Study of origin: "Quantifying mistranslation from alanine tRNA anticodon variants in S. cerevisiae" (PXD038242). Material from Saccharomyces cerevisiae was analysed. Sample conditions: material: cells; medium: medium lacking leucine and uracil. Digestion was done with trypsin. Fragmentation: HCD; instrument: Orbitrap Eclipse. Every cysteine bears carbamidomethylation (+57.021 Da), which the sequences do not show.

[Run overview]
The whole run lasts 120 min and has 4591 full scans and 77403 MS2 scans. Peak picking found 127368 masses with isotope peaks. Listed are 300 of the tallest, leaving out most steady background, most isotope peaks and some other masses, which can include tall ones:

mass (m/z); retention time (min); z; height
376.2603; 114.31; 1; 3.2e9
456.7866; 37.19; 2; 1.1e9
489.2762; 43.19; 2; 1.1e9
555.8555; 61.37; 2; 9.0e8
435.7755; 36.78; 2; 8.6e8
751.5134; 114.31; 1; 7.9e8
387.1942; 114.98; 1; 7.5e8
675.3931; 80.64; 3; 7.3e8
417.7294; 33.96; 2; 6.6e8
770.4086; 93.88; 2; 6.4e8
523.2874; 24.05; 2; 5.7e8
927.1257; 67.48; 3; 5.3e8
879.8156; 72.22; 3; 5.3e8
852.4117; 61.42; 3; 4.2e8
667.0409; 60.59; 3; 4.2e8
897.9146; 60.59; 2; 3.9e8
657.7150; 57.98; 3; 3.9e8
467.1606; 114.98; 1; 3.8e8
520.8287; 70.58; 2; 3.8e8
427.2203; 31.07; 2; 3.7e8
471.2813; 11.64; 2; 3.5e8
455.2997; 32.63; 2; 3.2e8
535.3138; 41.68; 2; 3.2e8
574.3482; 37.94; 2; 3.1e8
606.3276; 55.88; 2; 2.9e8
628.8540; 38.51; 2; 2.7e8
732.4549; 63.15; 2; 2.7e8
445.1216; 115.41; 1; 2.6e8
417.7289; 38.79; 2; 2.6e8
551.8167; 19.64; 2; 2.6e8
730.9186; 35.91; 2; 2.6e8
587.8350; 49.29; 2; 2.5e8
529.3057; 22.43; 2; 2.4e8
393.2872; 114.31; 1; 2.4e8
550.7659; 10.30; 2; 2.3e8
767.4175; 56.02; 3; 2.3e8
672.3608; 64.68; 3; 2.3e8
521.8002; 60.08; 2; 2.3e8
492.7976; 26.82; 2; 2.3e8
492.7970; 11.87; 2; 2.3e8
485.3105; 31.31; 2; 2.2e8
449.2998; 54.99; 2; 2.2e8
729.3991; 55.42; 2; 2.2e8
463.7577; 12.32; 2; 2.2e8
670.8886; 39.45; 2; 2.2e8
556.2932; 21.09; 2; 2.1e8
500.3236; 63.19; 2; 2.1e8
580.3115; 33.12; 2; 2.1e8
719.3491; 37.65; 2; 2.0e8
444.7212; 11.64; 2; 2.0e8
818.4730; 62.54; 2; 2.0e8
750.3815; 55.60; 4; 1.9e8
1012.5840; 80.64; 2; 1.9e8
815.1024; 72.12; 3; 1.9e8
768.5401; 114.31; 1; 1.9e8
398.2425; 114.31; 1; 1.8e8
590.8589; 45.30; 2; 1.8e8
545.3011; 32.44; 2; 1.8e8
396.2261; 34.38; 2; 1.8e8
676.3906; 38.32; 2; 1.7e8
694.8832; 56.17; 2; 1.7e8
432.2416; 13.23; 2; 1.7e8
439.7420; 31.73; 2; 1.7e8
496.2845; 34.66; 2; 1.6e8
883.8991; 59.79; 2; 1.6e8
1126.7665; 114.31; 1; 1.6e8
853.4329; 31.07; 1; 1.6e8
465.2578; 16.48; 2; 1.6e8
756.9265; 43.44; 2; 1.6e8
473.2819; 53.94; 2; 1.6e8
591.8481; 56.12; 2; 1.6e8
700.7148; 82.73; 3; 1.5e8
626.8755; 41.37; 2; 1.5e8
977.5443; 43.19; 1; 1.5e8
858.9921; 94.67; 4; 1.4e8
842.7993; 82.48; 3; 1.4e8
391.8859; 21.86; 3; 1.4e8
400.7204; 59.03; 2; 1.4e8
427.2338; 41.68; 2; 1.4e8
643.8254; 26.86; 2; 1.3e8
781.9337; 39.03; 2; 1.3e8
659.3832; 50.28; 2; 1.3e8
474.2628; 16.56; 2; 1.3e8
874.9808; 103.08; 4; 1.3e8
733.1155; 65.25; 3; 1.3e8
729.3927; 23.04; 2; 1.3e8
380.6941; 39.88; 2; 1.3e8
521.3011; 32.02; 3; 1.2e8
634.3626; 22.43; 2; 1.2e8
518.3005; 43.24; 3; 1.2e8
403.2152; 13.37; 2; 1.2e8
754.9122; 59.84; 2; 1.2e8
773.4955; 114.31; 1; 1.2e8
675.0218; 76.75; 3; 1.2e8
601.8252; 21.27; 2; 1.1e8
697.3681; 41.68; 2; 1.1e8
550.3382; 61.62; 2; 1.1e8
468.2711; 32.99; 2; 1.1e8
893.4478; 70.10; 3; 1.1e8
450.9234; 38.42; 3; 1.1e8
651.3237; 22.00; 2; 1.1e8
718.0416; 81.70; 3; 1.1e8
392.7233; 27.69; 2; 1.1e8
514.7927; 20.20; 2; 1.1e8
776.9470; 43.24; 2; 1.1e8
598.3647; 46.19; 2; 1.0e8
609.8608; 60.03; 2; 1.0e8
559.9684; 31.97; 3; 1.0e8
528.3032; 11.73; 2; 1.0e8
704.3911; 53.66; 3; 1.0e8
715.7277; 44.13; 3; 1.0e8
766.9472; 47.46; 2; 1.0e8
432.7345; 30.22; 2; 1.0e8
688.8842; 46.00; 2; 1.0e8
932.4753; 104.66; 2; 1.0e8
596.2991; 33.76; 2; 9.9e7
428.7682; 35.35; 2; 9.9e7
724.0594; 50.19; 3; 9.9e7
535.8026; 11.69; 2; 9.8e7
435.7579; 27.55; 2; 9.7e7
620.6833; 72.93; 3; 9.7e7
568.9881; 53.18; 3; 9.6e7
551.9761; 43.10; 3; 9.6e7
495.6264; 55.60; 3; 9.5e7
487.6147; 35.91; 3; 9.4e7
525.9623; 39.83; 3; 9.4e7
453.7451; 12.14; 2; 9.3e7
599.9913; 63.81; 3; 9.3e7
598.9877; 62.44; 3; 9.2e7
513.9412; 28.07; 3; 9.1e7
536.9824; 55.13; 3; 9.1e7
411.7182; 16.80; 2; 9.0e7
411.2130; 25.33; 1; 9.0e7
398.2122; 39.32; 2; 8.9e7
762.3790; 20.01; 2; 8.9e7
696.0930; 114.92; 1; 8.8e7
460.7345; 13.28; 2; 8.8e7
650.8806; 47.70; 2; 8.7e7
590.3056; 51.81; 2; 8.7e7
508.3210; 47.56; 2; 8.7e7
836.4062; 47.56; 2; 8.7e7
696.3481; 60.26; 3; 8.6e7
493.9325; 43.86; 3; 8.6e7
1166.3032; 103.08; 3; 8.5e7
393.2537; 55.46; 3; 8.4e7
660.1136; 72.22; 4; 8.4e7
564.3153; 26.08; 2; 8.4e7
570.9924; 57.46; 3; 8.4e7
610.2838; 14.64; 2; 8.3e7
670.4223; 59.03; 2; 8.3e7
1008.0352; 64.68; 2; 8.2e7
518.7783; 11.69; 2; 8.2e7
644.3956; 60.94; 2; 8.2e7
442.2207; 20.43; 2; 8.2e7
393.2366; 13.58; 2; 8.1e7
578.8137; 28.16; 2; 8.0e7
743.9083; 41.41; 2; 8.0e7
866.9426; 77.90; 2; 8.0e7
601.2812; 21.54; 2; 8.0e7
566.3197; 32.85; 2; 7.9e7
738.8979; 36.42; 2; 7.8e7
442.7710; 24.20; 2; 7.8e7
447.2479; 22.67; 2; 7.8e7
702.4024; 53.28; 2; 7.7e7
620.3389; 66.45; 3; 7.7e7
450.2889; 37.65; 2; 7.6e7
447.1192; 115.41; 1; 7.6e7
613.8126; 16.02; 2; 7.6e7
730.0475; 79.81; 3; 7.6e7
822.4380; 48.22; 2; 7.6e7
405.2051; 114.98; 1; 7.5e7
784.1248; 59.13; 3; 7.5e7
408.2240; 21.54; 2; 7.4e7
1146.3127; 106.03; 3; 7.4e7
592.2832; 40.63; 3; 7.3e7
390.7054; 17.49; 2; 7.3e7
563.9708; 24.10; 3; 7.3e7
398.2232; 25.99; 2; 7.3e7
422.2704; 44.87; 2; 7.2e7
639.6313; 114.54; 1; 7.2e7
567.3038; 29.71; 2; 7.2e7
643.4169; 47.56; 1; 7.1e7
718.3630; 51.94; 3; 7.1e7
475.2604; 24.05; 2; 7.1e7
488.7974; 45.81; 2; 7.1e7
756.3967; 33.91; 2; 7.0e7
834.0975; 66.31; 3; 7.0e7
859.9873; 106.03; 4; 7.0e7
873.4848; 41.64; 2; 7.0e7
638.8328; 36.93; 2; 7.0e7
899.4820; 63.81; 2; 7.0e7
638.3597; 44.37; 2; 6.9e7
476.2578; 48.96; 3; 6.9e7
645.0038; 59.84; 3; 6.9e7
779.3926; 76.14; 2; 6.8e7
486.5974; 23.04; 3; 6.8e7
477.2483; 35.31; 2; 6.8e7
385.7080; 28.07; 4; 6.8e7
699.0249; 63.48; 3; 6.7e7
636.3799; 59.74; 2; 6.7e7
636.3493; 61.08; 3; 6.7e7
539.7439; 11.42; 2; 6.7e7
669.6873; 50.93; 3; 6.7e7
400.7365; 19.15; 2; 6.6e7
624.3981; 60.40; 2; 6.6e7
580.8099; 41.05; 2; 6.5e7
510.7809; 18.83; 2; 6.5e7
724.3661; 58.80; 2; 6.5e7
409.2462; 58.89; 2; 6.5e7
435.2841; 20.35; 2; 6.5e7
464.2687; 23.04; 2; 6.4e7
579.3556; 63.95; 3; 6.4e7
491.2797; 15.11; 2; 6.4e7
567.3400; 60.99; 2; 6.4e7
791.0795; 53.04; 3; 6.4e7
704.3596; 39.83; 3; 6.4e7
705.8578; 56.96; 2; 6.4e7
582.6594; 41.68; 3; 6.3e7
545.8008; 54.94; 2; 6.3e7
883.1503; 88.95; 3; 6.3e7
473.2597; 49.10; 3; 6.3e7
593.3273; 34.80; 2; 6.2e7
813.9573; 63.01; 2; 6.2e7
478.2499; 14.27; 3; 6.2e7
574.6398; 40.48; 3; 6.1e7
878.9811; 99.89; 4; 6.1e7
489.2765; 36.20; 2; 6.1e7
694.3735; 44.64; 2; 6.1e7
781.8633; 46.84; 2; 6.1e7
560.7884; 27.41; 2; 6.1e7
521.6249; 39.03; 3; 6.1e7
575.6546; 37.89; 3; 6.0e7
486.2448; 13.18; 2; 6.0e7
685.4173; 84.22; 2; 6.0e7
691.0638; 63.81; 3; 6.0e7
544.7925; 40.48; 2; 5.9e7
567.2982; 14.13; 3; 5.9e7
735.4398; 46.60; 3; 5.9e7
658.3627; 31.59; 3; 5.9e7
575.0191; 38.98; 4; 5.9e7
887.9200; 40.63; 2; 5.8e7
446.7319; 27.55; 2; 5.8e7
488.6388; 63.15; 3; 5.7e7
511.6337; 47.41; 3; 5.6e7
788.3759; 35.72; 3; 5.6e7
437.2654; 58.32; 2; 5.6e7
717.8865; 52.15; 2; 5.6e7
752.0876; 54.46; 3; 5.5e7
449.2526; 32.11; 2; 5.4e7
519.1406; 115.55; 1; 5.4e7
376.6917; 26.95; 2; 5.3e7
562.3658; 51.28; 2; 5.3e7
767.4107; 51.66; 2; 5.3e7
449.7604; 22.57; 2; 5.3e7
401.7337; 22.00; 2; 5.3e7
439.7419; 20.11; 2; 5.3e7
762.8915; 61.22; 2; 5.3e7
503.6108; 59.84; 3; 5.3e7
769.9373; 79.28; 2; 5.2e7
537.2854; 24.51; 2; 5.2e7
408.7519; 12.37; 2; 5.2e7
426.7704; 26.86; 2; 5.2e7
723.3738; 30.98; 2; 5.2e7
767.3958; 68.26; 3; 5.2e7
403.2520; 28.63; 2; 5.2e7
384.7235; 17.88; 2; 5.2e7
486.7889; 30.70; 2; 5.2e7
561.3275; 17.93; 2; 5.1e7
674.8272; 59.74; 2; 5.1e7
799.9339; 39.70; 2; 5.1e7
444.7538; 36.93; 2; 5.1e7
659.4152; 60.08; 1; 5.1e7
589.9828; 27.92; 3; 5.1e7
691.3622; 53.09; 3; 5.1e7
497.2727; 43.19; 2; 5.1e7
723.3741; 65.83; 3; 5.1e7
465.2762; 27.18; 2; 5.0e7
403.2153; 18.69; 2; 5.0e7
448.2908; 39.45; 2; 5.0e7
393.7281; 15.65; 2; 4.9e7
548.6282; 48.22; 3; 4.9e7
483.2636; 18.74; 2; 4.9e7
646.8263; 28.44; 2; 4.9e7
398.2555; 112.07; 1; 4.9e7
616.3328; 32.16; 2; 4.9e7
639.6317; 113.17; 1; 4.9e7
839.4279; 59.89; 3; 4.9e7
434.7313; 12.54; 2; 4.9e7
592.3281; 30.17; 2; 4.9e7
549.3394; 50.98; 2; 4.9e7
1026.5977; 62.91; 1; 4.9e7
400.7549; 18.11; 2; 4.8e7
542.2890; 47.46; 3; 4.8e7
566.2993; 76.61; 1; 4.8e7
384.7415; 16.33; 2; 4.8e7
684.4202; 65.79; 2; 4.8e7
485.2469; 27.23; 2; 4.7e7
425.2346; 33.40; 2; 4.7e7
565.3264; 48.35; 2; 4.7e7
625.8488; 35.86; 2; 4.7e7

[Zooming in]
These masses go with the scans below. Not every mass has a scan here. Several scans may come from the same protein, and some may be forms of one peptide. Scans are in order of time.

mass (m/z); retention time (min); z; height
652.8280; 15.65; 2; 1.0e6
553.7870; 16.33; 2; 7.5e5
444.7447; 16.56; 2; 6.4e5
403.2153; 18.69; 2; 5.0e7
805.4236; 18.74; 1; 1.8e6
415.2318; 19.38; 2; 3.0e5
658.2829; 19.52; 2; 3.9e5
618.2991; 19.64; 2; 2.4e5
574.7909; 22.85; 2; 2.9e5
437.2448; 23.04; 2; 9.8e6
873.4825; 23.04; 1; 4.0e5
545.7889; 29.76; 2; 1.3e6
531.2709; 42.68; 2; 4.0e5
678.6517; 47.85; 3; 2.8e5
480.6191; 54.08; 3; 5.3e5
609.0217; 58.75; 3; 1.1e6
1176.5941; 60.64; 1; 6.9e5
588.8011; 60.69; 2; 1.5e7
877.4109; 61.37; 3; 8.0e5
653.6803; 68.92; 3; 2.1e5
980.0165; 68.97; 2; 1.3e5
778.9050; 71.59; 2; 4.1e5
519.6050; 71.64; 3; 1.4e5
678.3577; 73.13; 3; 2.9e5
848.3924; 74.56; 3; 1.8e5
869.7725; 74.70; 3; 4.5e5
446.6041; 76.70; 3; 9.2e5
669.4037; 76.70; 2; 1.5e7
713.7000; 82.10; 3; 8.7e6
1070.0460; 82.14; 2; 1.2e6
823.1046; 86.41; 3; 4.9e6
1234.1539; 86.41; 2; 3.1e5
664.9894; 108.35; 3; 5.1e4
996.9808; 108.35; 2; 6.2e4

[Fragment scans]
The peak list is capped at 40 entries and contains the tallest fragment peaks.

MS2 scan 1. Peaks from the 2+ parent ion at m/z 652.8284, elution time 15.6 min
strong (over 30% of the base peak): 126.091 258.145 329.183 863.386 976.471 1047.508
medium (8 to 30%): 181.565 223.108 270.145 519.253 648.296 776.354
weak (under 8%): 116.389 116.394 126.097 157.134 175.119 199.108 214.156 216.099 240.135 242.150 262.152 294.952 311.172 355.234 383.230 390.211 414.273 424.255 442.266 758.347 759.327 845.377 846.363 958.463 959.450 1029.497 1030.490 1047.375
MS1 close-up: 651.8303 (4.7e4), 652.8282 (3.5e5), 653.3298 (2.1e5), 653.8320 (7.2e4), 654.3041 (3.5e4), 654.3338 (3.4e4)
Identified fragments: y1 at 175.119; y2 at 262.152; y3 at 390.211; y4 at 519.253; y5 at 648.296; y6 at 776.354; y7 at 863.386; y8 at 976.471; y9 at 1047.508; b2 at 258.145; b3 at 329.183; b4 at 442.266; y6-H2O at 758.347; y6-NH3 at 759.327; y7-H2O at 845.377; y7-NH3 at 846.363; y8-H2O at 958.463; y8-NH3 at 959.450; y9-H2O at 1029.497; y9-NH3 at 1030.490; b2-H2O at 240.135; b3-H2O at 311.172; b4-H2O at 424.255; a4 at 414.273; int K[+42.0106]A-CO at 214.156; int SQ at 216.099; int K[+42.0106]A at 242.150; int K[+42.0106]AL at 355.234; Imm-K(ac)-NH3 at 126.091
Proposed sequence: SK[+42.0106]ALSQEEQSR (prob. 99%)
Source protein: Bromodomain-containing factor 1 (BDF1, P35817)

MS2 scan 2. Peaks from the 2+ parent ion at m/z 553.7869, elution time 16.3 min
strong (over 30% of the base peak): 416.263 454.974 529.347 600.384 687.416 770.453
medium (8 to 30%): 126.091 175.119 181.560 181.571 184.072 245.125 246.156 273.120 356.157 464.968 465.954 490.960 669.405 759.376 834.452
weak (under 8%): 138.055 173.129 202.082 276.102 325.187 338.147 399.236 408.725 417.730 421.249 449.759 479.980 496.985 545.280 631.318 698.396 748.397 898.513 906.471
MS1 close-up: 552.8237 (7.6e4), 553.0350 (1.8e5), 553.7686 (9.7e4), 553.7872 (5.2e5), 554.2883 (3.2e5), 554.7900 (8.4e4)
Identified fragments: y1 at 175.119; y2 at 246.156; y3 at 416.263; y4 at 529.347; y5 at 600.384; y6 at 687.416; y7 at 834.452; y7++ at 417.730; b3 at 202.082; b4 at 273.120; y3-NH3 at 399.236; y6-H2O at 669.405; y7-CH4SO at 770.453; y7-H2O++ at 408.725; y9-CH4SO at 898.513; b3-H2O at 184.072; b5-CH4SO at 356.157; a4 at 245.125; int GAM[+15.9949] at 276.102; Imm-K(ac)-NH3 at 126.091
Proposed sequence: GSGAM[+15.9949]SAIK[+42.0106]AR (prob. 99%)
Source protein: Mitochondrial import inner membrane translocase subunit TIM17 (TIM17, P39515)

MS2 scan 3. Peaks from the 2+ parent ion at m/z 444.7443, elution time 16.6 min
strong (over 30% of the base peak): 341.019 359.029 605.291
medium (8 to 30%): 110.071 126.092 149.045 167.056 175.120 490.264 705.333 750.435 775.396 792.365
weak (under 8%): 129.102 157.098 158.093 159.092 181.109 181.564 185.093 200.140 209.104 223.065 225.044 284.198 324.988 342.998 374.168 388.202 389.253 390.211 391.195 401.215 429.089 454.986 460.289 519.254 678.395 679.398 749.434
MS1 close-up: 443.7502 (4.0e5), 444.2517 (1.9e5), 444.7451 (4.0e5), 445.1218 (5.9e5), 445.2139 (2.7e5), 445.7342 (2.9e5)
Identified fragments: y1 at 175.120; y3 at 391.195; y4 at 490.264; y5 at 605.291; y6 at 775.396; y6++ at 388.202; b2 at 284.198; y1-NH3 at 158.093; y3-NH3 at 374.168; Imm-K(ac)-NH3 at 126.092
Proposed sequence: LK[+42.0106]DVSER (prob. 95%)
Source protein: Iron-sulfur cluster biogenesis chaperone, mitochondrial (SSQ1, Q05931)

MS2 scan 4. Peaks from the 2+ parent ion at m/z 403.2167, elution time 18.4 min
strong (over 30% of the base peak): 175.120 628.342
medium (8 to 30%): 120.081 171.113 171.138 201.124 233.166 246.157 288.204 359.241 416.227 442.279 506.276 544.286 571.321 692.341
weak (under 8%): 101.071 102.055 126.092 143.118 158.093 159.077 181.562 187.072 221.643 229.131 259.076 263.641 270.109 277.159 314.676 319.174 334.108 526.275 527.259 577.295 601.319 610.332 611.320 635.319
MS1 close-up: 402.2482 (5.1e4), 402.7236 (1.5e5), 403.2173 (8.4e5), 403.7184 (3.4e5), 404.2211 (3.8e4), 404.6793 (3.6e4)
Identified fragments: y1 at 175.120; y2 at 246.157; y3 at 359.241; y4 at 506.276; y5 at 635.319; y6 at 692.341; b2 at 171.113; y1-NH3 at 158.093; y2-NH3 at 229.131; y4-CH4SO at 442.279; y5-CH4SO at 571.321; y6-CH4SO at 628.342; a2 at 143.118; int GEM[+15.9949] at 334.108; Imm-E at 102.055
Proposed sequence: LGEM[+15.9949]IAR (prob. 99%)
Source protein: V-type proton ATPase subunit a, vacuolar isoform (VPH1, P32563)

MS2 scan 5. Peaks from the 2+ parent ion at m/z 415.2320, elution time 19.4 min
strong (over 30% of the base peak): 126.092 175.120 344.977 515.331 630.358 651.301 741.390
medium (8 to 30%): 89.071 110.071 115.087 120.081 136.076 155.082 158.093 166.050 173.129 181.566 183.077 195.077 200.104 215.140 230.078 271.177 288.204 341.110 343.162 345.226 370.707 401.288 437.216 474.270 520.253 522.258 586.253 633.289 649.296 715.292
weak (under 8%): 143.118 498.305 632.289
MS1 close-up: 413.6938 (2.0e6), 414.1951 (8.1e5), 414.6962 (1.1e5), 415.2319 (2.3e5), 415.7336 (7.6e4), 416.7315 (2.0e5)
Identified fragments: y1 at 175.120; y2 at 288.204; y3 at 401.288; y4 at 515.331; y5 at 630.358; b2 at 200.104; y1-NH3 at 158.093; y2-NH3 at 271.177; y4-NH3 at 498.305; y6-NH3 at 741.390; y6-H2O++ at 370.707; b2-NH3 at 183.077; int DN at 230.078; int DNL at 343.162
Proposed sequence: AQDNLIR (prob. 99%)
Source protein: Iron-sulfur cluster biogenesis chaperone, mitochondrial (SSQ1, Q05931)

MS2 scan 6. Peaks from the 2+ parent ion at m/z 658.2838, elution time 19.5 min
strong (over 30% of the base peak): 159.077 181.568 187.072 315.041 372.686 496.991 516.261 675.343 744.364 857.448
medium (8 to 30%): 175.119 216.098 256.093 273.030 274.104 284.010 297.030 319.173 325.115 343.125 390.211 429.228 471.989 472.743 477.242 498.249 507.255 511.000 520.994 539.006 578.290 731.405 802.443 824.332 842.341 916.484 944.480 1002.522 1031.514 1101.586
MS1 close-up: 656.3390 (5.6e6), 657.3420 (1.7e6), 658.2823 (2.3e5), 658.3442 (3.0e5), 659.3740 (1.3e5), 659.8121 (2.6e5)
Identified fragments: y1 at 175.119; y3 at 319.173; y4 at 390.211; y5 at 477.242; y6 at 578.290; y7 at 675.343; y8 at 842.341; b2 at 187.072; b3 at 274.104; y8-H3PO4 at 744.364; y8-H2O at 824.332; y8-H3PO4++ at 372.686; y9-H3PO4 at 857.448; y9-H3PO4++ at 429.228; y10-H3PO4 at 944.480; y10-H3PO4++ at 472.743; y11-H3PO4 at 1031.514; y11-H3PO4++ at 516.261; b3-H2O at 256.093; b4-H2O at 343.125; a2 at 159.077; int SAG at 216.098
Proposed sequence: DASSLS[+79.9663]PTSAGSR (prob. 99%)
Source protein: Bromodomain-containing factor 1 (BDF1, P35817)

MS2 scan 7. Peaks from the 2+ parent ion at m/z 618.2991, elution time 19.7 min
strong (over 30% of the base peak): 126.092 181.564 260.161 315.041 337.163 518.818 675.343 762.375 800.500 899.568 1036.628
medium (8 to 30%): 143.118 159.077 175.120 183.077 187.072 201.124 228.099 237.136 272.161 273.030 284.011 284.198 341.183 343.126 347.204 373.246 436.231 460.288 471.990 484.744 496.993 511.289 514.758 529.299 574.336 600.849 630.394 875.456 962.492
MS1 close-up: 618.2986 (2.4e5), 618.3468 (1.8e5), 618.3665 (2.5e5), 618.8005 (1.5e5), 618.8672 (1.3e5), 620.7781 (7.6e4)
Against scan 6, the neutral mass is about 79.97 Da lighter. Recurring here: that scan's b2, y1 and y7. Shifted by that mass: that scan's y8 to 762.375.
Identified fragments: y1 at 175.120; y7 at 675.343; y8 at 762.375; y9 at 875.456; y10 at 962.492; b2 at 187.072; b4-H2O at 343.126; a2 at 159.077
Proposed sequence: DASSLSPTSAGSR (prob. 99%)
Source protein: Bromodomain-containing factor 1 (BDF1, P35817)

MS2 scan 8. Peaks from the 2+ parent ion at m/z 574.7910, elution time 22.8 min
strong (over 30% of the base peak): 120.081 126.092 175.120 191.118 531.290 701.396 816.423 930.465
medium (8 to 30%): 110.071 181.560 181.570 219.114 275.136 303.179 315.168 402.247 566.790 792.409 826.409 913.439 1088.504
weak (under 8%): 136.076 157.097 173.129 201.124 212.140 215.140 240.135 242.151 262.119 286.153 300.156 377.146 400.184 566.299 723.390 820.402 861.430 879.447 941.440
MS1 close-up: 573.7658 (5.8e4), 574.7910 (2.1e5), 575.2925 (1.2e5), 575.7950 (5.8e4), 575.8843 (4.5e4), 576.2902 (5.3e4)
Identified fragments: y1 at 175.120; y2 at 303.179; y3 at 402.247; y4 at 531.290; y5 at 701.396; y6 at 816.423; y7 at 930.465; b2 at 219.114; y2-NH3 at 286.153; y7-NH3 at 913.439; a2 at 191.118; int FN at 262.119; int K[+42.0106]E at 300.156; int FND at 377.146; int NDK[+42.0106] at 400.184; Imm-F at 120.081; Imm-K(ac)-NH3 at 126.092
Proposed sequence: AFNDK[+42.0106]EVQR (prob. 99%)
Source protein: Iron-sulfur cluster biogenesis chaperone, mitochondrial (SSQ1, Q05931)

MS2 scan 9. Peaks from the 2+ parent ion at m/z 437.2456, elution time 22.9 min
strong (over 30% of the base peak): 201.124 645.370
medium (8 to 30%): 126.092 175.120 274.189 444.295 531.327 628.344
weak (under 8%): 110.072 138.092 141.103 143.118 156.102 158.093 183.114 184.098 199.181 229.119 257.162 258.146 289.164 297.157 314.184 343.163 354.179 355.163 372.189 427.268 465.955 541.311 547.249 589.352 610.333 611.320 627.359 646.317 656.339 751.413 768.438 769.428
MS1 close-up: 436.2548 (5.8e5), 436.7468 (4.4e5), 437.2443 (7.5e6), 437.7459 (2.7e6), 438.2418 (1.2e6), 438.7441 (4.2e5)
Identified fragments: y1 at 175.120; y2 at 274.189; y3 at 444.295; y4 at 531.327; y5 at 645.370; b2 at 229.119; b3 at 343.163; y1-NH3 at 158.093; y2-NH3 at 257.162; y3-NH3 at 427.268; y5-H2O at 627.359; y5-NH3 at 628.344; y5-H2O++ at 314.184; a2 at 201.124; int SK[+42.0106] at 258.146; int NSK[+42.0106]-H2O at 354.179; int NSK[+42.0106] at 372.189; Imm-K(ac)-NH3 at 126.092; Imm-K(ac) at 143.118
Proposed sequence: DLNSK[+42.0106]VR (prob. 99%)
Source protein: V-type proton ATPase subunit a, vacuolar isoform (VPH1, P32563)

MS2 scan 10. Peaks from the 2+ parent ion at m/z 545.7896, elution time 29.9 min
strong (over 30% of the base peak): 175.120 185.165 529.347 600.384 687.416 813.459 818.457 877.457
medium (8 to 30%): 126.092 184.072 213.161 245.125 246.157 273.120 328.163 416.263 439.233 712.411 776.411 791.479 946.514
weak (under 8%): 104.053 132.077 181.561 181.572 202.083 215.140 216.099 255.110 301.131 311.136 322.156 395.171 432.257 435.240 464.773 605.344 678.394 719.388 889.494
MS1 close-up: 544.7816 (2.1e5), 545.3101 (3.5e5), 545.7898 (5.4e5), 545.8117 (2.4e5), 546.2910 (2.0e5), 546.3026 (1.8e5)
Relative to scan 2, the neutral mass is about 15.99 Da lighter. Recurring here: that scan's b3, b4, y1, y2, y3, y4, y5 and y6. Moved by the same mass: that scan's y7 to 818.457.
Identified fragments: y1 at 175.120; y2 at 246.157; y3 at 416.263; y4 at 529.347; y5 at 600.384; y6 at 687.416; y7 at 818.457; y8 at 889.494; y9 at 946.514; b3 at 202.083; b4 at 273.120; b3-H2O at 184.072; b4-H2O at 255.110; a4 at 245.125; int SGA at 216.099; Imm-M at 104.053; Imm-K(ac)-NH3 at 126.092
Proposed sequence: GSGAMSAIK[+42.0106]AR (prob. 99%)
Source protein: Mitochondrial import inner membrane translocase subunit TIM17 (TIM17, P39515)

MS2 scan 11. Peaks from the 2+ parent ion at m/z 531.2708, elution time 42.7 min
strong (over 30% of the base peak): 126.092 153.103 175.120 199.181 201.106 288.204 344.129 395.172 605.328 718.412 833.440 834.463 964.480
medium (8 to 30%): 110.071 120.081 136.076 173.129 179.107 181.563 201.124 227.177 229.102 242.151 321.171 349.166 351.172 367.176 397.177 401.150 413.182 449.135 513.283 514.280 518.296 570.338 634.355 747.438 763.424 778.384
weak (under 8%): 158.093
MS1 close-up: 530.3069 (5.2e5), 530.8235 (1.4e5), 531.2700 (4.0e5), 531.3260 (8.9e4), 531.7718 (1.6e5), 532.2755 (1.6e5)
Identified fragments: y1 at 175.120; y4 at 518.296; y5 at 605.328; y6 at 718.412; y7 at 833.440; y8 at 964.480; b2 at 229.102; b3 at 344.129; y1-NH3 at 158.093; a2 at 201.106
Proposed sequence: PMDLSTIER (prob. 99%)
Source protein: Bromodomain-containing factor 1 (BDF1, P35817)

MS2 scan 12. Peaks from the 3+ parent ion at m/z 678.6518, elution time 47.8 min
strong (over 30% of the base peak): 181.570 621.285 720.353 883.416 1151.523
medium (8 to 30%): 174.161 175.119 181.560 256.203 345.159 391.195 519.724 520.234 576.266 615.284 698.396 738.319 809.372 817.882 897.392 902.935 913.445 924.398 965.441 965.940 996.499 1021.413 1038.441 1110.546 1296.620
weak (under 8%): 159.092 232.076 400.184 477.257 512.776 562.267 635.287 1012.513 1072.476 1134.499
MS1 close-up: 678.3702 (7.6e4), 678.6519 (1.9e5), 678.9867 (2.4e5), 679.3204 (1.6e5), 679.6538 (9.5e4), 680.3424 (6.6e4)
Identified fragments: y1 at 175.119; y3 at 391.195; y4 at 520.234; y5 at 621.285; y6 at 720.353; y7 at 883.416; y8 at 996.499; y9 at 1110.546; y10 at 1296.620; y13++ at 817.882; y14++ at 902.935; b3 at 400.184; b6 at 738.319; b7 at 924.398; b8 at 1038.441; b8++ at 519.724; b9 at 1151.523; b9++ at 576.266; y13-NH3++ at 809.372; b8-NH3 at 1021.413; b9-NH3 at 1134.499; Imm-W at 159.092
Proposed sequence: NDK[+42.0106]SNHWNLYVTETDR (prob. 99%)
Source protein: S-adenosylmethionine decarboxylase proenzyme (SPE2, P21182)

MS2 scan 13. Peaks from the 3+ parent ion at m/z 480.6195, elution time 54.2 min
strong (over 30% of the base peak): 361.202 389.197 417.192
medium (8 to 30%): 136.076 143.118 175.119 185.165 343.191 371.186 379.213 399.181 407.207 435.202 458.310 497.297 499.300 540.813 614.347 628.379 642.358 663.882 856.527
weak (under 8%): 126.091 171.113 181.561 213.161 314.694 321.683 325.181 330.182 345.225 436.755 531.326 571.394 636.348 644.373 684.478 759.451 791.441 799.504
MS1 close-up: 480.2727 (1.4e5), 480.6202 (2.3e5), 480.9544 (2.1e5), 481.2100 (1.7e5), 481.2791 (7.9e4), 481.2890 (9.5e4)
Identified fragments: y1 at 175.119; y2 at 345.225; y3 at 458.310; y4 at 571.394; y5 at 684.478; y6 at 799.504; y7 at 856.527; y8++ at 497.297; y9++ at 540.813; y10++ at 614.347; y11++ at 663.882; b2 at 213.161; a2 at 185.165; Imm-K(ac)-NH3 at 126.091; Imm-K(ac) at 143.118
Proposed sequence: IVFSHGDLIIK[+42.0106]R (prob. 99%)
Source protein: V-type proton ATPase subunit a, vacuolar isoform (VPH1, P32563)

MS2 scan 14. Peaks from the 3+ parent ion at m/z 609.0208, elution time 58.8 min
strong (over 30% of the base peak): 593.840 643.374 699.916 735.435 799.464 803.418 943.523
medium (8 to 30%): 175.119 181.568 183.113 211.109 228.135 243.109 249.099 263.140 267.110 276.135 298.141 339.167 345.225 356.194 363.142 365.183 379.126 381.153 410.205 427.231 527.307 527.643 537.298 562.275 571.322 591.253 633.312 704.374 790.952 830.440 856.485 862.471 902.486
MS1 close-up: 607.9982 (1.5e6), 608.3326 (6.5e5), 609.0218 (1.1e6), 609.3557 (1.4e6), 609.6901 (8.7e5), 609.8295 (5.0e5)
Identified fragments: y1 at 175.119; y2 at 345.225; y4 at 571.322; y8++ at 537.298; y9++ at 593.840; y10++ at 643.374; y11++ at 699.916; y12++ at 735.435; y13++ at 799.464; y14++ at 856.485; b2 at 228.135; b3 at 356.194; b4 at 427.231; y13-NH3++ at 790.952; b2-NH3 at 211.109; b3-NH3 at 339.167; b4-NH3 at 410.205; int NQ at 243.109; int QF at 276.135
Proposed sequence: LNQAIVLAQFRPEK[+42.0106]R (prob. 99%)
Source protein: GDP-Man:Man(3)GlcNAc(2)-PP-Dol alpha-1,2-mannosyltransferase (ALG11, P53954)

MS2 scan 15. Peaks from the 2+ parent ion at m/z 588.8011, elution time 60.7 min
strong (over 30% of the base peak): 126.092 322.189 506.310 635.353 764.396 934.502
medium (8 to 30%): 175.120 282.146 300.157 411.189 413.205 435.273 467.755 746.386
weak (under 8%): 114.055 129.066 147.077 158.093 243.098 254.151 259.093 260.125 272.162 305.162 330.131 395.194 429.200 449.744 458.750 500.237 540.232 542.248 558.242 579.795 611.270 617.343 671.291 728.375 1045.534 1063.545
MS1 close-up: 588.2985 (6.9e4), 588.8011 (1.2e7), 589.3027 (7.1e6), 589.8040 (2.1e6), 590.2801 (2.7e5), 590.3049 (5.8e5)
Identified fragments: y1 at 175.120; y2 at 322.189; y3 at 435.273; y4 at 506.310; y5 at 635.353; y6 at 764.396; y7 at 934.502; y7++ at 467.755; y8 at 1063.545; b1 at 114.055; b2 at 243.098; b3 at 413.205; b4 at 542.248; b5 at 671.291; y1-NH3 at 158.093; y2-NH3 at 305.162; y5-H2O at 617.343; y6-H2O at 746.386; y7-H2O++ at 458.750; y8-H2O at 1045.534; b3-H2O at 395.194; precursor-H2O++ at 579.795; int EE at 259.093; int EK[+42.0106]-CO at 272.162; int EK[+42.0106]-H2O at 282.146; int EK[+42.0106] at 300.157; int EEA at 330.131; int EK[+42.0106]E-H2O at 411.189; int EK[+42.0106]E at 429.200; int K[+42.0106]EEA at 500.237; int EK[+42.0106]EE at 558.242; Imm-K(ac)-NH3 at 126.092
Proposed sequence: [+42.0106]-AEK[+42.0106]EEAIFR (prob. 99%)
Source protein: V-type proton ATPase subunit a, vacuolar isoform (VPH1, P32563)

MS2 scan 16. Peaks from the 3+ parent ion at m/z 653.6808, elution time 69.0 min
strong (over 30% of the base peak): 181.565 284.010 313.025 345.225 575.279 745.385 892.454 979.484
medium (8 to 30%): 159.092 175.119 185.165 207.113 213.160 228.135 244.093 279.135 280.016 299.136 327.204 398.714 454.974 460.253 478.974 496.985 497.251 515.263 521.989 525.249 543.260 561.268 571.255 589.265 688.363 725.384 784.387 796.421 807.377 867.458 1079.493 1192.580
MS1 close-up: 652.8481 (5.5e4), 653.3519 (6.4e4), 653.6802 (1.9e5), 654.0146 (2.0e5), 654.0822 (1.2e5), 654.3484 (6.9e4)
Identified fragments: y1 at 175.119; y2 at 345.225; y3 at 460.253; y4 at 575.279; y5 at 688.363; y6 at 745.385; y7 at 892.454; y8 at 979.484; b2 at 213.160; b3 at 327.204; b7 at 725.384; b8 at 796.421; b9 at 867.458; y4-H2O++ at 279.135; a2 at 185.165; int IN at 228.135; int NE at 244.093
Proposed sequence: VINEPTAAALSFGIDDK[+42.0106]R (prob. 99%)
Source protein: Iron-sulfur cluster biogenesis chaperone, mitochondrial (SSQ1, Q05931)

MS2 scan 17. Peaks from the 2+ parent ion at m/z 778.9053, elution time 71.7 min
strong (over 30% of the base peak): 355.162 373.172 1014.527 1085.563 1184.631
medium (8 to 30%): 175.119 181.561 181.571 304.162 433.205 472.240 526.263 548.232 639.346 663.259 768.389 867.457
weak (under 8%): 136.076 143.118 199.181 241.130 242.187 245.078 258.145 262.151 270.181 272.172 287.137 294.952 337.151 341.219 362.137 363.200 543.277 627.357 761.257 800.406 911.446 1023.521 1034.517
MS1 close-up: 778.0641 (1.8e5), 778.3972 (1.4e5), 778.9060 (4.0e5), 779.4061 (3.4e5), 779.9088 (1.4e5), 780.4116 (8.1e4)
Identified fragments: y1 at 175.119; y2 at 262.151; y3 at 363.200; y4 at 526.263; y5 at 639.346; y6 at 768.389; y7 at 867.457; y8 at 1014.527; y9 at 1085.563; y10 at 1184.631; b3 at 373.172; b4 at 472.240; b5 at 543.277; b3-H2O at 355.162; int K[+42.0106]V-CO at 242.187; int SK[+42.0106] at 258.145; int K[+42.0106]V at 270.181; int K[+42.0106]VA at 341.219; Imm-Y at 136.076; Imm-K(ac) at 143.118
Proposed sequence: DSK[+42.0106]VAFVELYTSR (prob. 90%) / [+42.0106]-DSKVAFVELYTSR (prob. 10%)
Same sequence; the site is what is uncertain.
Source protein: Protein PSP2 (PSP2, P50109)

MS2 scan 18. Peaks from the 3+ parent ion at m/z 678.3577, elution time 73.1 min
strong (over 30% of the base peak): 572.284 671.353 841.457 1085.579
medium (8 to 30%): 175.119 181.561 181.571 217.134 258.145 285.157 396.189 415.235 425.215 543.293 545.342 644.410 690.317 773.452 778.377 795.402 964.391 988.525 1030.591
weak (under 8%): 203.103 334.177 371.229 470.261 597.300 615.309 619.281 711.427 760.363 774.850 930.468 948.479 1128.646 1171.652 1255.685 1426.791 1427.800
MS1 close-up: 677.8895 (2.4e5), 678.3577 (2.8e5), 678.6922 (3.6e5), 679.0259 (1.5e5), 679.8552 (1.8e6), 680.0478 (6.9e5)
Identified fragments: y1 at 175.119; y3 at 425.215; y4 at 572.284; y5 at 671.353; y6 at 841.457; y7 at 988.525; y8 at 1085.579; y8++ at 543.293; y9 at 1255.685; b2 at 203.103; b6 at 615.309; b7 at 778.377; b8 at 948.479; b6-H2O at 597.300; b7-H2O at 760.363; b8-H2O at 930.468; int GGK[+42.0106] at 285.157; int K[+42.0106]Y at 334.177; int K[+42.0106]PF at 415.235
Proposed sequence: TTQGGK[+42.0106]YK[+42.0106]PFK[+42.0106]VFYSR (prob. 90%)
Source protein: S-adenosylmethionine decarboxylase proenzyme (SPE2, P21182)

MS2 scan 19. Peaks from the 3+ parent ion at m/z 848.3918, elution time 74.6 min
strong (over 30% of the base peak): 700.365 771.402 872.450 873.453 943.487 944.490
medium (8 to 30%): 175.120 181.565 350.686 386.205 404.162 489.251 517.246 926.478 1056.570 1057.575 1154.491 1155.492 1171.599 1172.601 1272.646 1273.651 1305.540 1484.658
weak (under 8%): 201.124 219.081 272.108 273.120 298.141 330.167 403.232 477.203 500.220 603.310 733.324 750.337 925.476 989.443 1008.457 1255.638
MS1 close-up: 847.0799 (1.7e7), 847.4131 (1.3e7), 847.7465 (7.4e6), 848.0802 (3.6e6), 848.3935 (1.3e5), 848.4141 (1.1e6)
Identified fragments: no ion series assigned
Proposed sequence: none found

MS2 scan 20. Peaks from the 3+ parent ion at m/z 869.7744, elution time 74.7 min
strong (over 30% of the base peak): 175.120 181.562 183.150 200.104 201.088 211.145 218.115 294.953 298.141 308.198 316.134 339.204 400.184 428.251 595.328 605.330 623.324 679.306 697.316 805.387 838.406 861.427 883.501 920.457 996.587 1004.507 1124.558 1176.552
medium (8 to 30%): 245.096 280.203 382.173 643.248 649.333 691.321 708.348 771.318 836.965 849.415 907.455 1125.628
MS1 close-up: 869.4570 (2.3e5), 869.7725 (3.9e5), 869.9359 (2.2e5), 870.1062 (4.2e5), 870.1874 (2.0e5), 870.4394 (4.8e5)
Identified fragments: y2 at 218.115; y4 at 428.251; y11 at 1124.558; b6 at 691.321; b7 at 861.427; b10 at 1176.552; y2-H2O at 200.104; y2-NH3 at 201.088; int PEA at 298.141; int PPL at 308.198; int PM[+15.9949]A at 316.134; int AK[+42.0106]P at 339.204; int PSSQ at 400.184; int PPLPEA at 605.330; int PM[+15.9949]APPL at 623.324
Proposed sequence: YAAWQAK[+42.0106]PM[+15.9949]APPLPEAPSSQPLQA (prob. 90%)
Source protein: Mitochondrial import inner membrane translocase subunit TIM17 (TIM17, P39515)

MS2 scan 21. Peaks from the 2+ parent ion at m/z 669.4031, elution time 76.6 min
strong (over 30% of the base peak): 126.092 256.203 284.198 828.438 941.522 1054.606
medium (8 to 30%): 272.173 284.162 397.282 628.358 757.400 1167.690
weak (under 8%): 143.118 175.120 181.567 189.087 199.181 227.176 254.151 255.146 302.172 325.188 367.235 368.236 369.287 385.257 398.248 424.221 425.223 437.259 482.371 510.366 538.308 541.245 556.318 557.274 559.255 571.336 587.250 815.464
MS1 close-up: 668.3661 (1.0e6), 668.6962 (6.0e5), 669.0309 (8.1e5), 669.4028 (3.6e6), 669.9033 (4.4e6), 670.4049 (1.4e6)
Identified fragments: y1 at 175.120; y2 at 272.173; y3 at 385.257; y4 at 571.336; y5 at 628.358; y6 at 757.400; y7 at 828.438; y8 at 941.522; y9 at 1054.606; y10 at 1167.690; b2 at 284.198; b3 at 397.282; b4 at 510.366; y2-NH3 at 255.146; a1 at 143.118; a2 at 256.203; a3 at 369.287; a4 at 482.371; int IL-CO at 199.181; int IL at 227.176; Imm-K(ac)-NH3 at 126.092
Proposed sequence: K[+42.0106]ILIAEGWIPR (prob. 99%)
Source protein: V-type proton ATPase subunit a, vacuolar isoform (VPH1, P32563)

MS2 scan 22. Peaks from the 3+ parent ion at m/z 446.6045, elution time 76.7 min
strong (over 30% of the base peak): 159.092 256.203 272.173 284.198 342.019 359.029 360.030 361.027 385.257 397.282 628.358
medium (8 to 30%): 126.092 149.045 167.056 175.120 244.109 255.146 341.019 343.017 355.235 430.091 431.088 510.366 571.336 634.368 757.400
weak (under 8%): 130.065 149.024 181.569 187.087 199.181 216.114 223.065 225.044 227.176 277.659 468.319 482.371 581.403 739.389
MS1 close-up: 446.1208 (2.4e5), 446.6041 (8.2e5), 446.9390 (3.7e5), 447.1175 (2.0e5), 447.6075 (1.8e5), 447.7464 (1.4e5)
Same neutral mass as scan 21, in a different charge state and at about the same time. Shared peaks include scan 21's b3, b4, y1, y2, y3, y4, y5 and y6.
Identified fragments: y1 at 175.120; y2 at 272.173; y3 at 385.257; y4 at 571.336; y5 at 628.358; y6 at 757.400; b2 at 284.198; b3 at 397.282; b4 at 510.366; b5 at 581.403; y2-NH3 at 255.146; y4-NH3++ at 277.659; y6-H2O at 739.389; a2 at 256.203; a4 at 482.371; int IL-CO at 199.181; int GW-CO at 216.114; int IL at 227.176; int GW at 244.109; Imm-K(ac)-NH3 at 126.092; Imm-W at 159.092
Proposed sequence: K[+42.0106]ILIAEGWIPR (prob. 99%)
Source protein: V-type proton ATPase subunit a, vacuolar isoform (VPH1, P32563)

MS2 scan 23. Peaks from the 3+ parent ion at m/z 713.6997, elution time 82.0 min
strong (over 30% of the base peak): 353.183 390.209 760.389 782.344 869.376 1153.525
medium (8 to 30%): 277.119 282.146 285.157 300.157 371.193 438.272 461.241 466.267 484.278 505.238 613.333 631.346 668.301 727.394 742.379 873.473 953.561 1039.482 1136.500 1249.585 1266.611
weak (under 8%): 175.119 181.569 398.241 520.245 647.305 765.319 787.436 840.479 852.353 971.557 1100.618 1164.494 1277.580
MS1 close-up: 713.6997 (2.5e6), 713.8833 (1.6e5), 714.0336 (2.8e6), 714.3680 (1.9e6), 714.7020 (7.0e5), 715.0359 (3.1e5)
Identified fragments: y1 at 175.119; y3 at 390.209; y4 at 505.238; y5 at 668.301; y6 at 782.344; y7 at 869.376; y8 at 1039.482; y8++ at 520.245; y9 at 1153.525; y10 at 1266.611; b2 at 300.157; b3 at 371.193; b4 at 484.278; b5 at 631.346; b6 at 760.389; b7 at 873.473; y6-NH3 at 765.319; y7-NH3 at 852.353; y9-NH3 at 1136.500; y10-NH3 at 1249.585; b2-H2O at 282.146; b3-H2O at 353.183; b4-H2O at 466.267; b5-H2O at 613.333; b6-H2O at 742.379; b12-H2O++ at 727.394; int FE at 277.119; int NK[+42.0106] at 285.157; int LNK[+42.0106] at 398.241; int AIFE at 461.241
Proposed sequence: EK[+42.0106]AIFEILNK[+42.0106]SNYDTNR (prob. 90%)
Source protein: V-type proton ATPase subunit a, vacuolar isoform (VPH1, P32563)

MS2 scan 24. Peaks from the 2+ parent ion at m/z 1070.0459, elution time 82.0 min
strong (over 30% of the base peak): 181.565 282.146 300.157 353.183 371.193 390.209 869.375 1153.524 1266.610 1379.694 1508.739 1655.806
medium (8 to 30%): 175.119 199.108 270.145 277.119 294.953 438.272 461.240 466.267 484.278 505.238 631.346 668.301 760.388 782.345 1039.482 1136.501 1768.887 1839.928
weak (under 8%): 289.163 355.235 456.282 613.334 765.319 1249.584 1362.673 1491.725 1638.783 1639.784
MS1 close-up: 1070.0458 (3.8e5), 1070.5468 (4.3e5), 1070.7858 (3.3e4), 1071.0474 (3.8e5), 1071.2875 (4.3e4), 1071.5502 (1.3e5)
The same neutral mass as scan 23, in a different charge state and at about the same time. Recurring here: scan 23's y3, y4, y5, y6, y7, y8, y9 and y10.
Identified fragments: y1 at 175.119; y2 at 289.163; y3 at 390.209; y4 at 505.238; y5 at 668.301; y6 at 782.345; y7 at 869.375; y8 at 1039.482; y9 at 1153.524; y10 at 1266.610; y11 at 1379.694; y12 at 1508.739; y13 at 1655.806; y14 at 1768.887; y15 at 1839.928; b2 at 300.157; b3 at 371.193; b4 at 484.278; b5 at 631.346; b6 at 760.388; y6-NH3 at 765.319; y9-NH3 at 1136.501; y10-NH3 at 1249.584; y11-NH3 at 1362.673; y13-NH3 at 1638.783; b2-H2O at 282.146; b3-H2O at 353.183; b4-H2O at 466.267; b5-H2O at 613.334; a4 at 456.282; int FE at 277.119; int K[+42.0106]AI at 355.235; int AIFE at 461.240; y13-NH3 iso1 at 1639.784
Proposed sequence: EK[+42.0106]AIFEILNK[+42.0106]SNYDTNR (prob. 90%)
Source protein: V-type proton ATPase subunit a, vacuolar isoform (VPH1, P32563)

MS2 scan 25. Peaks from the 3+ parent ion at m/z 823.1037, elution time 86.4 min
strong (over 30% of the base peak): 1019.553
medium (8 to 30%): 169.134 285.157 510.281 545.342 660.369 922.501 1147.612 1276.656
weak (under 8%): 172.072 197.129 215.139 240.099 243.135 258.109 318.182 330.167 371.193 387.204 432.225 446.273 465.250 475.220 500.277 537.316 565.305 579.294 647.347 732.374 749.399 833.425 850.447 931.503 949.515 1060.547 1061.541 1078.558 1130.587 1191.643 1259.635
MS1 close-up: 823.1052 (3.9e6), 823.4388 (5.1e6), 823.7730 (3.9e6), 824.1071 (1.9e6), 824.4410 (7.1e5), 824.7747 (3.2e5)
Identified fragments: y3 at 446.273; y4 at 545.342; y5 at 660.369; y7 at 922.501; y8 at 1019.553; y8++ at 510.281; y9 at 1147.612; y10 at 1276.656; b2 at 172.072; b3 at 285.157; b4 at 432.225; b5 at 579.294; b6 at 749.399; b7 at 850.447; b8 at 949.515; b9 at 1078.558; b10 at 1191.643; y9-NH3 at 1130.587; y9-H2O++ at 565.305; y10-NH3 at 1259.635; b6-NH3 at 732.374; b7-NH3 at 833.425; b8-H2O at 931.503; b9-H2O at 1060.547; b9-NH3 at 1061.541; int PV-CO at 169.134; int PV at 197.129; int EI-CO at 215.139; int EQ-H2O at 240.099; int EI at 243.135; int EQ at 258.109; int FK[+42.0106] at 318.182; int TVE at 330.167; int IEQ at 371.193; int FFK[+42.0106] at 465.250; int PVYD at 475.220
Proposed sequence: GNLFFK[+42.0106]TVEIEQPVYDVK[+42.0106]TR (prob. 90%)
Source protein: V-type proton ATPase subunit a, vacuolar isoform (VPH1, P32563)

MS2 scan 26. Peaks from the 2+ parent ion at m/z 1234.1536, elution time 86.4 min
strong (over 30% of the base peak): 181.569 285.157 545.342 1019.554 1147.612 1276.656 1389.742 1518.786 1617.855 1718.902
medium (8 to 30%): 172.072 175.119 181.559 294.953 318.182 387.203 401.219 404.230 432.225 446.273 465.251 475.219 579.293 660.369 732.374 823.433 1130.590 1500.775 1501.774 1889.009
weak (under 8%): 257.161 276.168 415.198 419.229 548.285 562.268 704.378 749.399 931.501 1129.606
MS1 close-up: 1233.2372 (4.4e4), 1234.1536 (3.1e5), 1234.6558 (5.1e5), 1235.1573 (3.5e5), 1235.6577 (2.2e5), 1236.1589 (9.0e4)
Same neutral mass as scan 25, at another charge and at about the same time. Shared peaks include scan 25's b5, b6, y3, y4, y5, y8, y9 and y10.
Identified fragments: y1 at 175.119; y2 at 276.168; y3 at 446.273; y4 at 545.342; y5 at 660.369; y6 at 823.433; y8 at 1019.554; y9 at 1147.612; y10 at 1276.656; y11 at 1389.742; y12 at 1518.786; y13 at 1617.855; y14 at 1718.902; y15 at 1889.009; b2 at 172.072; b3 at 285.157; b4 at 432.225; b5 at 579.293; b6 at 749.399; y9-H2O at 1129.606; y9-NH3 at 1130.590; y12-H2O at 1500.775; b4-NH3 at 415.198; b5-NH3 at 562.268; b6-NH3 at 732.374; b8-H2O at 931.501; a3 at 257.161; a4 at 404.230; int FK[+42.0106] at 318.182; int FK[+42.0106]T-H2O at 401.219; int FK[+42.0106]T at 419.229; int FFK[+42.0106] at 465.251; int PVYD at 475.219; y12-H2O iso1 at 1501.774
Proposed sequence: GNLFFK[+42.0106]TVEIEQPVYDVK[+42.0106]TR (prob. 90%)
Source protein: V-type proton ATPase subunit a, vacuolar isoform (VPH1, P32563)

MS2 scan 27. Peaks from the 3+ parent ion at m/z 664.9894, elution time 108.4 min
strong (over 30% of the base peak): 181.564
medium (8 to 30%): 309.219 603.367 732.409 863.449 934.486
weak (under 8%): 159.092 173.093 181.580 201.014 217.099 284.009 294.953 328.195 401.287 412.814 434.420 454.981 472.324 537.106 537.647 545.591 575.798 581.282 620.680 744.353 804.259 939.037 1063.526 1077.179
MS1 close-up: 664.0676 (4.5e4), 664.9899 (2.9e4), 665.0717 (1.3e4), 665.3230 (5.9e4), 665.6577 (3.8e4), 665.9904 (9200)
Identified fragments: y3 at 401.287; y4 at 472.324; y5 at 603.367; y6 at 732.409; y7 at 863.449; y8 at 934.486; y9 at 1063.526; a2 at 173.093
Proposed sequence: AEMDIDAALEAMEMALLR (prob. 90%)
Source protein: Rab proteins geranylgeranyltransferase component A (MRS6, P32864)

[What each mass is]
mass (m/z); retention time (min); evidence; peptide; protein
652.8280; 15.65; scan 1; SK[+42.0106]ALSQEEQSR; BDF1
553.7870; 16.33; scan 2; GSGAM[+15.9949]SAIK[+42.0106]AR; TIM17
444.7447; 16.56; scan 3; LK[+42.0106]DVSER; SSQ1
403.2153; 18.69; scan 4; LGEM[+15.9949]IAR; VPH1
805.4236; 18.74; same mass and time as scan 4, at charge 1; LGEM[+15.9949]IAR; VPH1
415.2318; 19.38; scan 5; AQDNLIR; SSQ1
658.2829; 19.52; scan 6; DASSLS[+79.9663]PTSAGSR; BDF1
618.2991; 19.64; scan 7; DASSLSPTSAGSR; BDF1
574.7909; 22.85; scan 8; AFNDK[+42.0106]EVQR; SSQ1
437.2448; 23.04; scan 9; DLNSK[+42.0106]VR; VPH1
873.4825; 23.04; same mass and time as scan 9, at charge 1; DLNSK[+42.0106]VR; VPH1
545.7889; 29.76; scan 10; GSGAMSAIK[+42.0106]AR; TIM17
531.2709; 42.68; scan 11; PMDLSTIER; BDF1
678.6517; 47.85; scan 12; NDK[+42.0106]SNHWNLYVTETDR; SPE2
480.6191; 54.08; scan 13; IVFSHGDLIIK[+42.0106]R; VPH1
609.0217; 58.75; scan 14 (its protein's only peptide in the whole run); LNQAIVLAQFRPEK[+42.0106]R; ALG11 (rests on one peptide)
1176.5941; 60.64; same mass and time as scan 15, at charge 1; [+42.0106]-AEK[+42.0106]EEAIFR; VPH1
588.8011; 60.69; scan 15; [+42.0106]-AEK[+42.0106]EEAIFR; VPH1
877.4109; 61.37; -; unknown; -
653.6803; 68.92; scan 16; VINEPTAAALSFGIDDK[+42.0106]R; SSQ1
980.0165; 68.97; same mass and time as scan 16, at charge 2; VINEPTAAALSFGIDDK[+42.0106]R; SSQ1
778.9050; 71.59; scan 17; DSK[+42.0106]VAFVELYTSR (site uncertain); PSP2
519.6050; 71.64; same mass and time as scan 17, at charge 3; DSK[+42.0106]VAFVELYTSR (site uncertain); PSP2
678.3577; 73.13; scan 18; TTQGGK[+42.0106]YK[+42.0106]PFK[+42.0106]VFYSR; SPE2
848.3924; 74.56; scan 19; unknown; -
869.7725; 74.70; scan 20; YAAWQAK[+42.0106]PM[+15.9949]APPLPEAPSSQPLQA; TIM17
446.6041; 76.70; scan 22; K[+42.0106]ILIAEGWIPR; VPH1
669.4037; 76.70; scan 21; K[+42.0106]ILIAEGWIPR; VPH1
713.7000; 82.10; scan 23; EK[+42.0106]AIFEILNK[+42.0106]SNYDTNR; VPH1
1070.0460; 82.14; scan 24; EK[+42.0106]AIFEILNK[+42.0106]SNYDTNR; VPH1
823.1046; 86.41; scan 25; GNLFFK[+42.0106]TVEIEQPVYDVK[+42.0106]TR; VPH1
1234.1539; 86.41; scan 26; GNLFFK[+42.0106]TVEIEQPVYDVK[+42.0106]TR; VPH1
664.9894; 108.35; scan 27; AEMDIDAALEAMEMALLR; MRS6
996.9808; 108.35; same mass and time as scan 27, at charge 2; AEMDIDAALEAMEMALLR; MRS6

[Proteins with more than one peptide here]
- Scans 1, 6, 7 and 11: 3 peptides of Bromodomain-containing factor 1 (BDF1, P35817). These scans cover residues 194-202, 610-622 and 626-636 of its 686 residues.
- Scans 2, 10 and 20: 2 peptides of Mitochondrial import inner membrane translocase subunit TIM17 (TIM17, P39515). These scans cover residues 47-57 and 135-158 of its 158 residues.
- Scans 3, 5, 8 and 16: 4 peptides of Iron-sulfur cluster biogenesis chaperone, mitochondrial (SSQ1, Q05931). These scans cover residues 114-122, 208-225, 302-308 and 560-566 of its 657 residues.
- Scans 4, 9, 13, 15, 21, 22, 23, 24, 25 and 26: 7 peptides of V-type proton ATPase subunit a, vacuolar isoform (VPH1, P32563). These scans cover residues 2-10, 43-49, 209-228, 237-248, 316-343 and 353-359 of its 840 residues.
- Scans 12 and 18: 2 peptides of S-adenosylmethionine decarboxylase proenzyme (SPE2, P21182). These scans cover residues 128-143 and 181-196 of its 396 residues.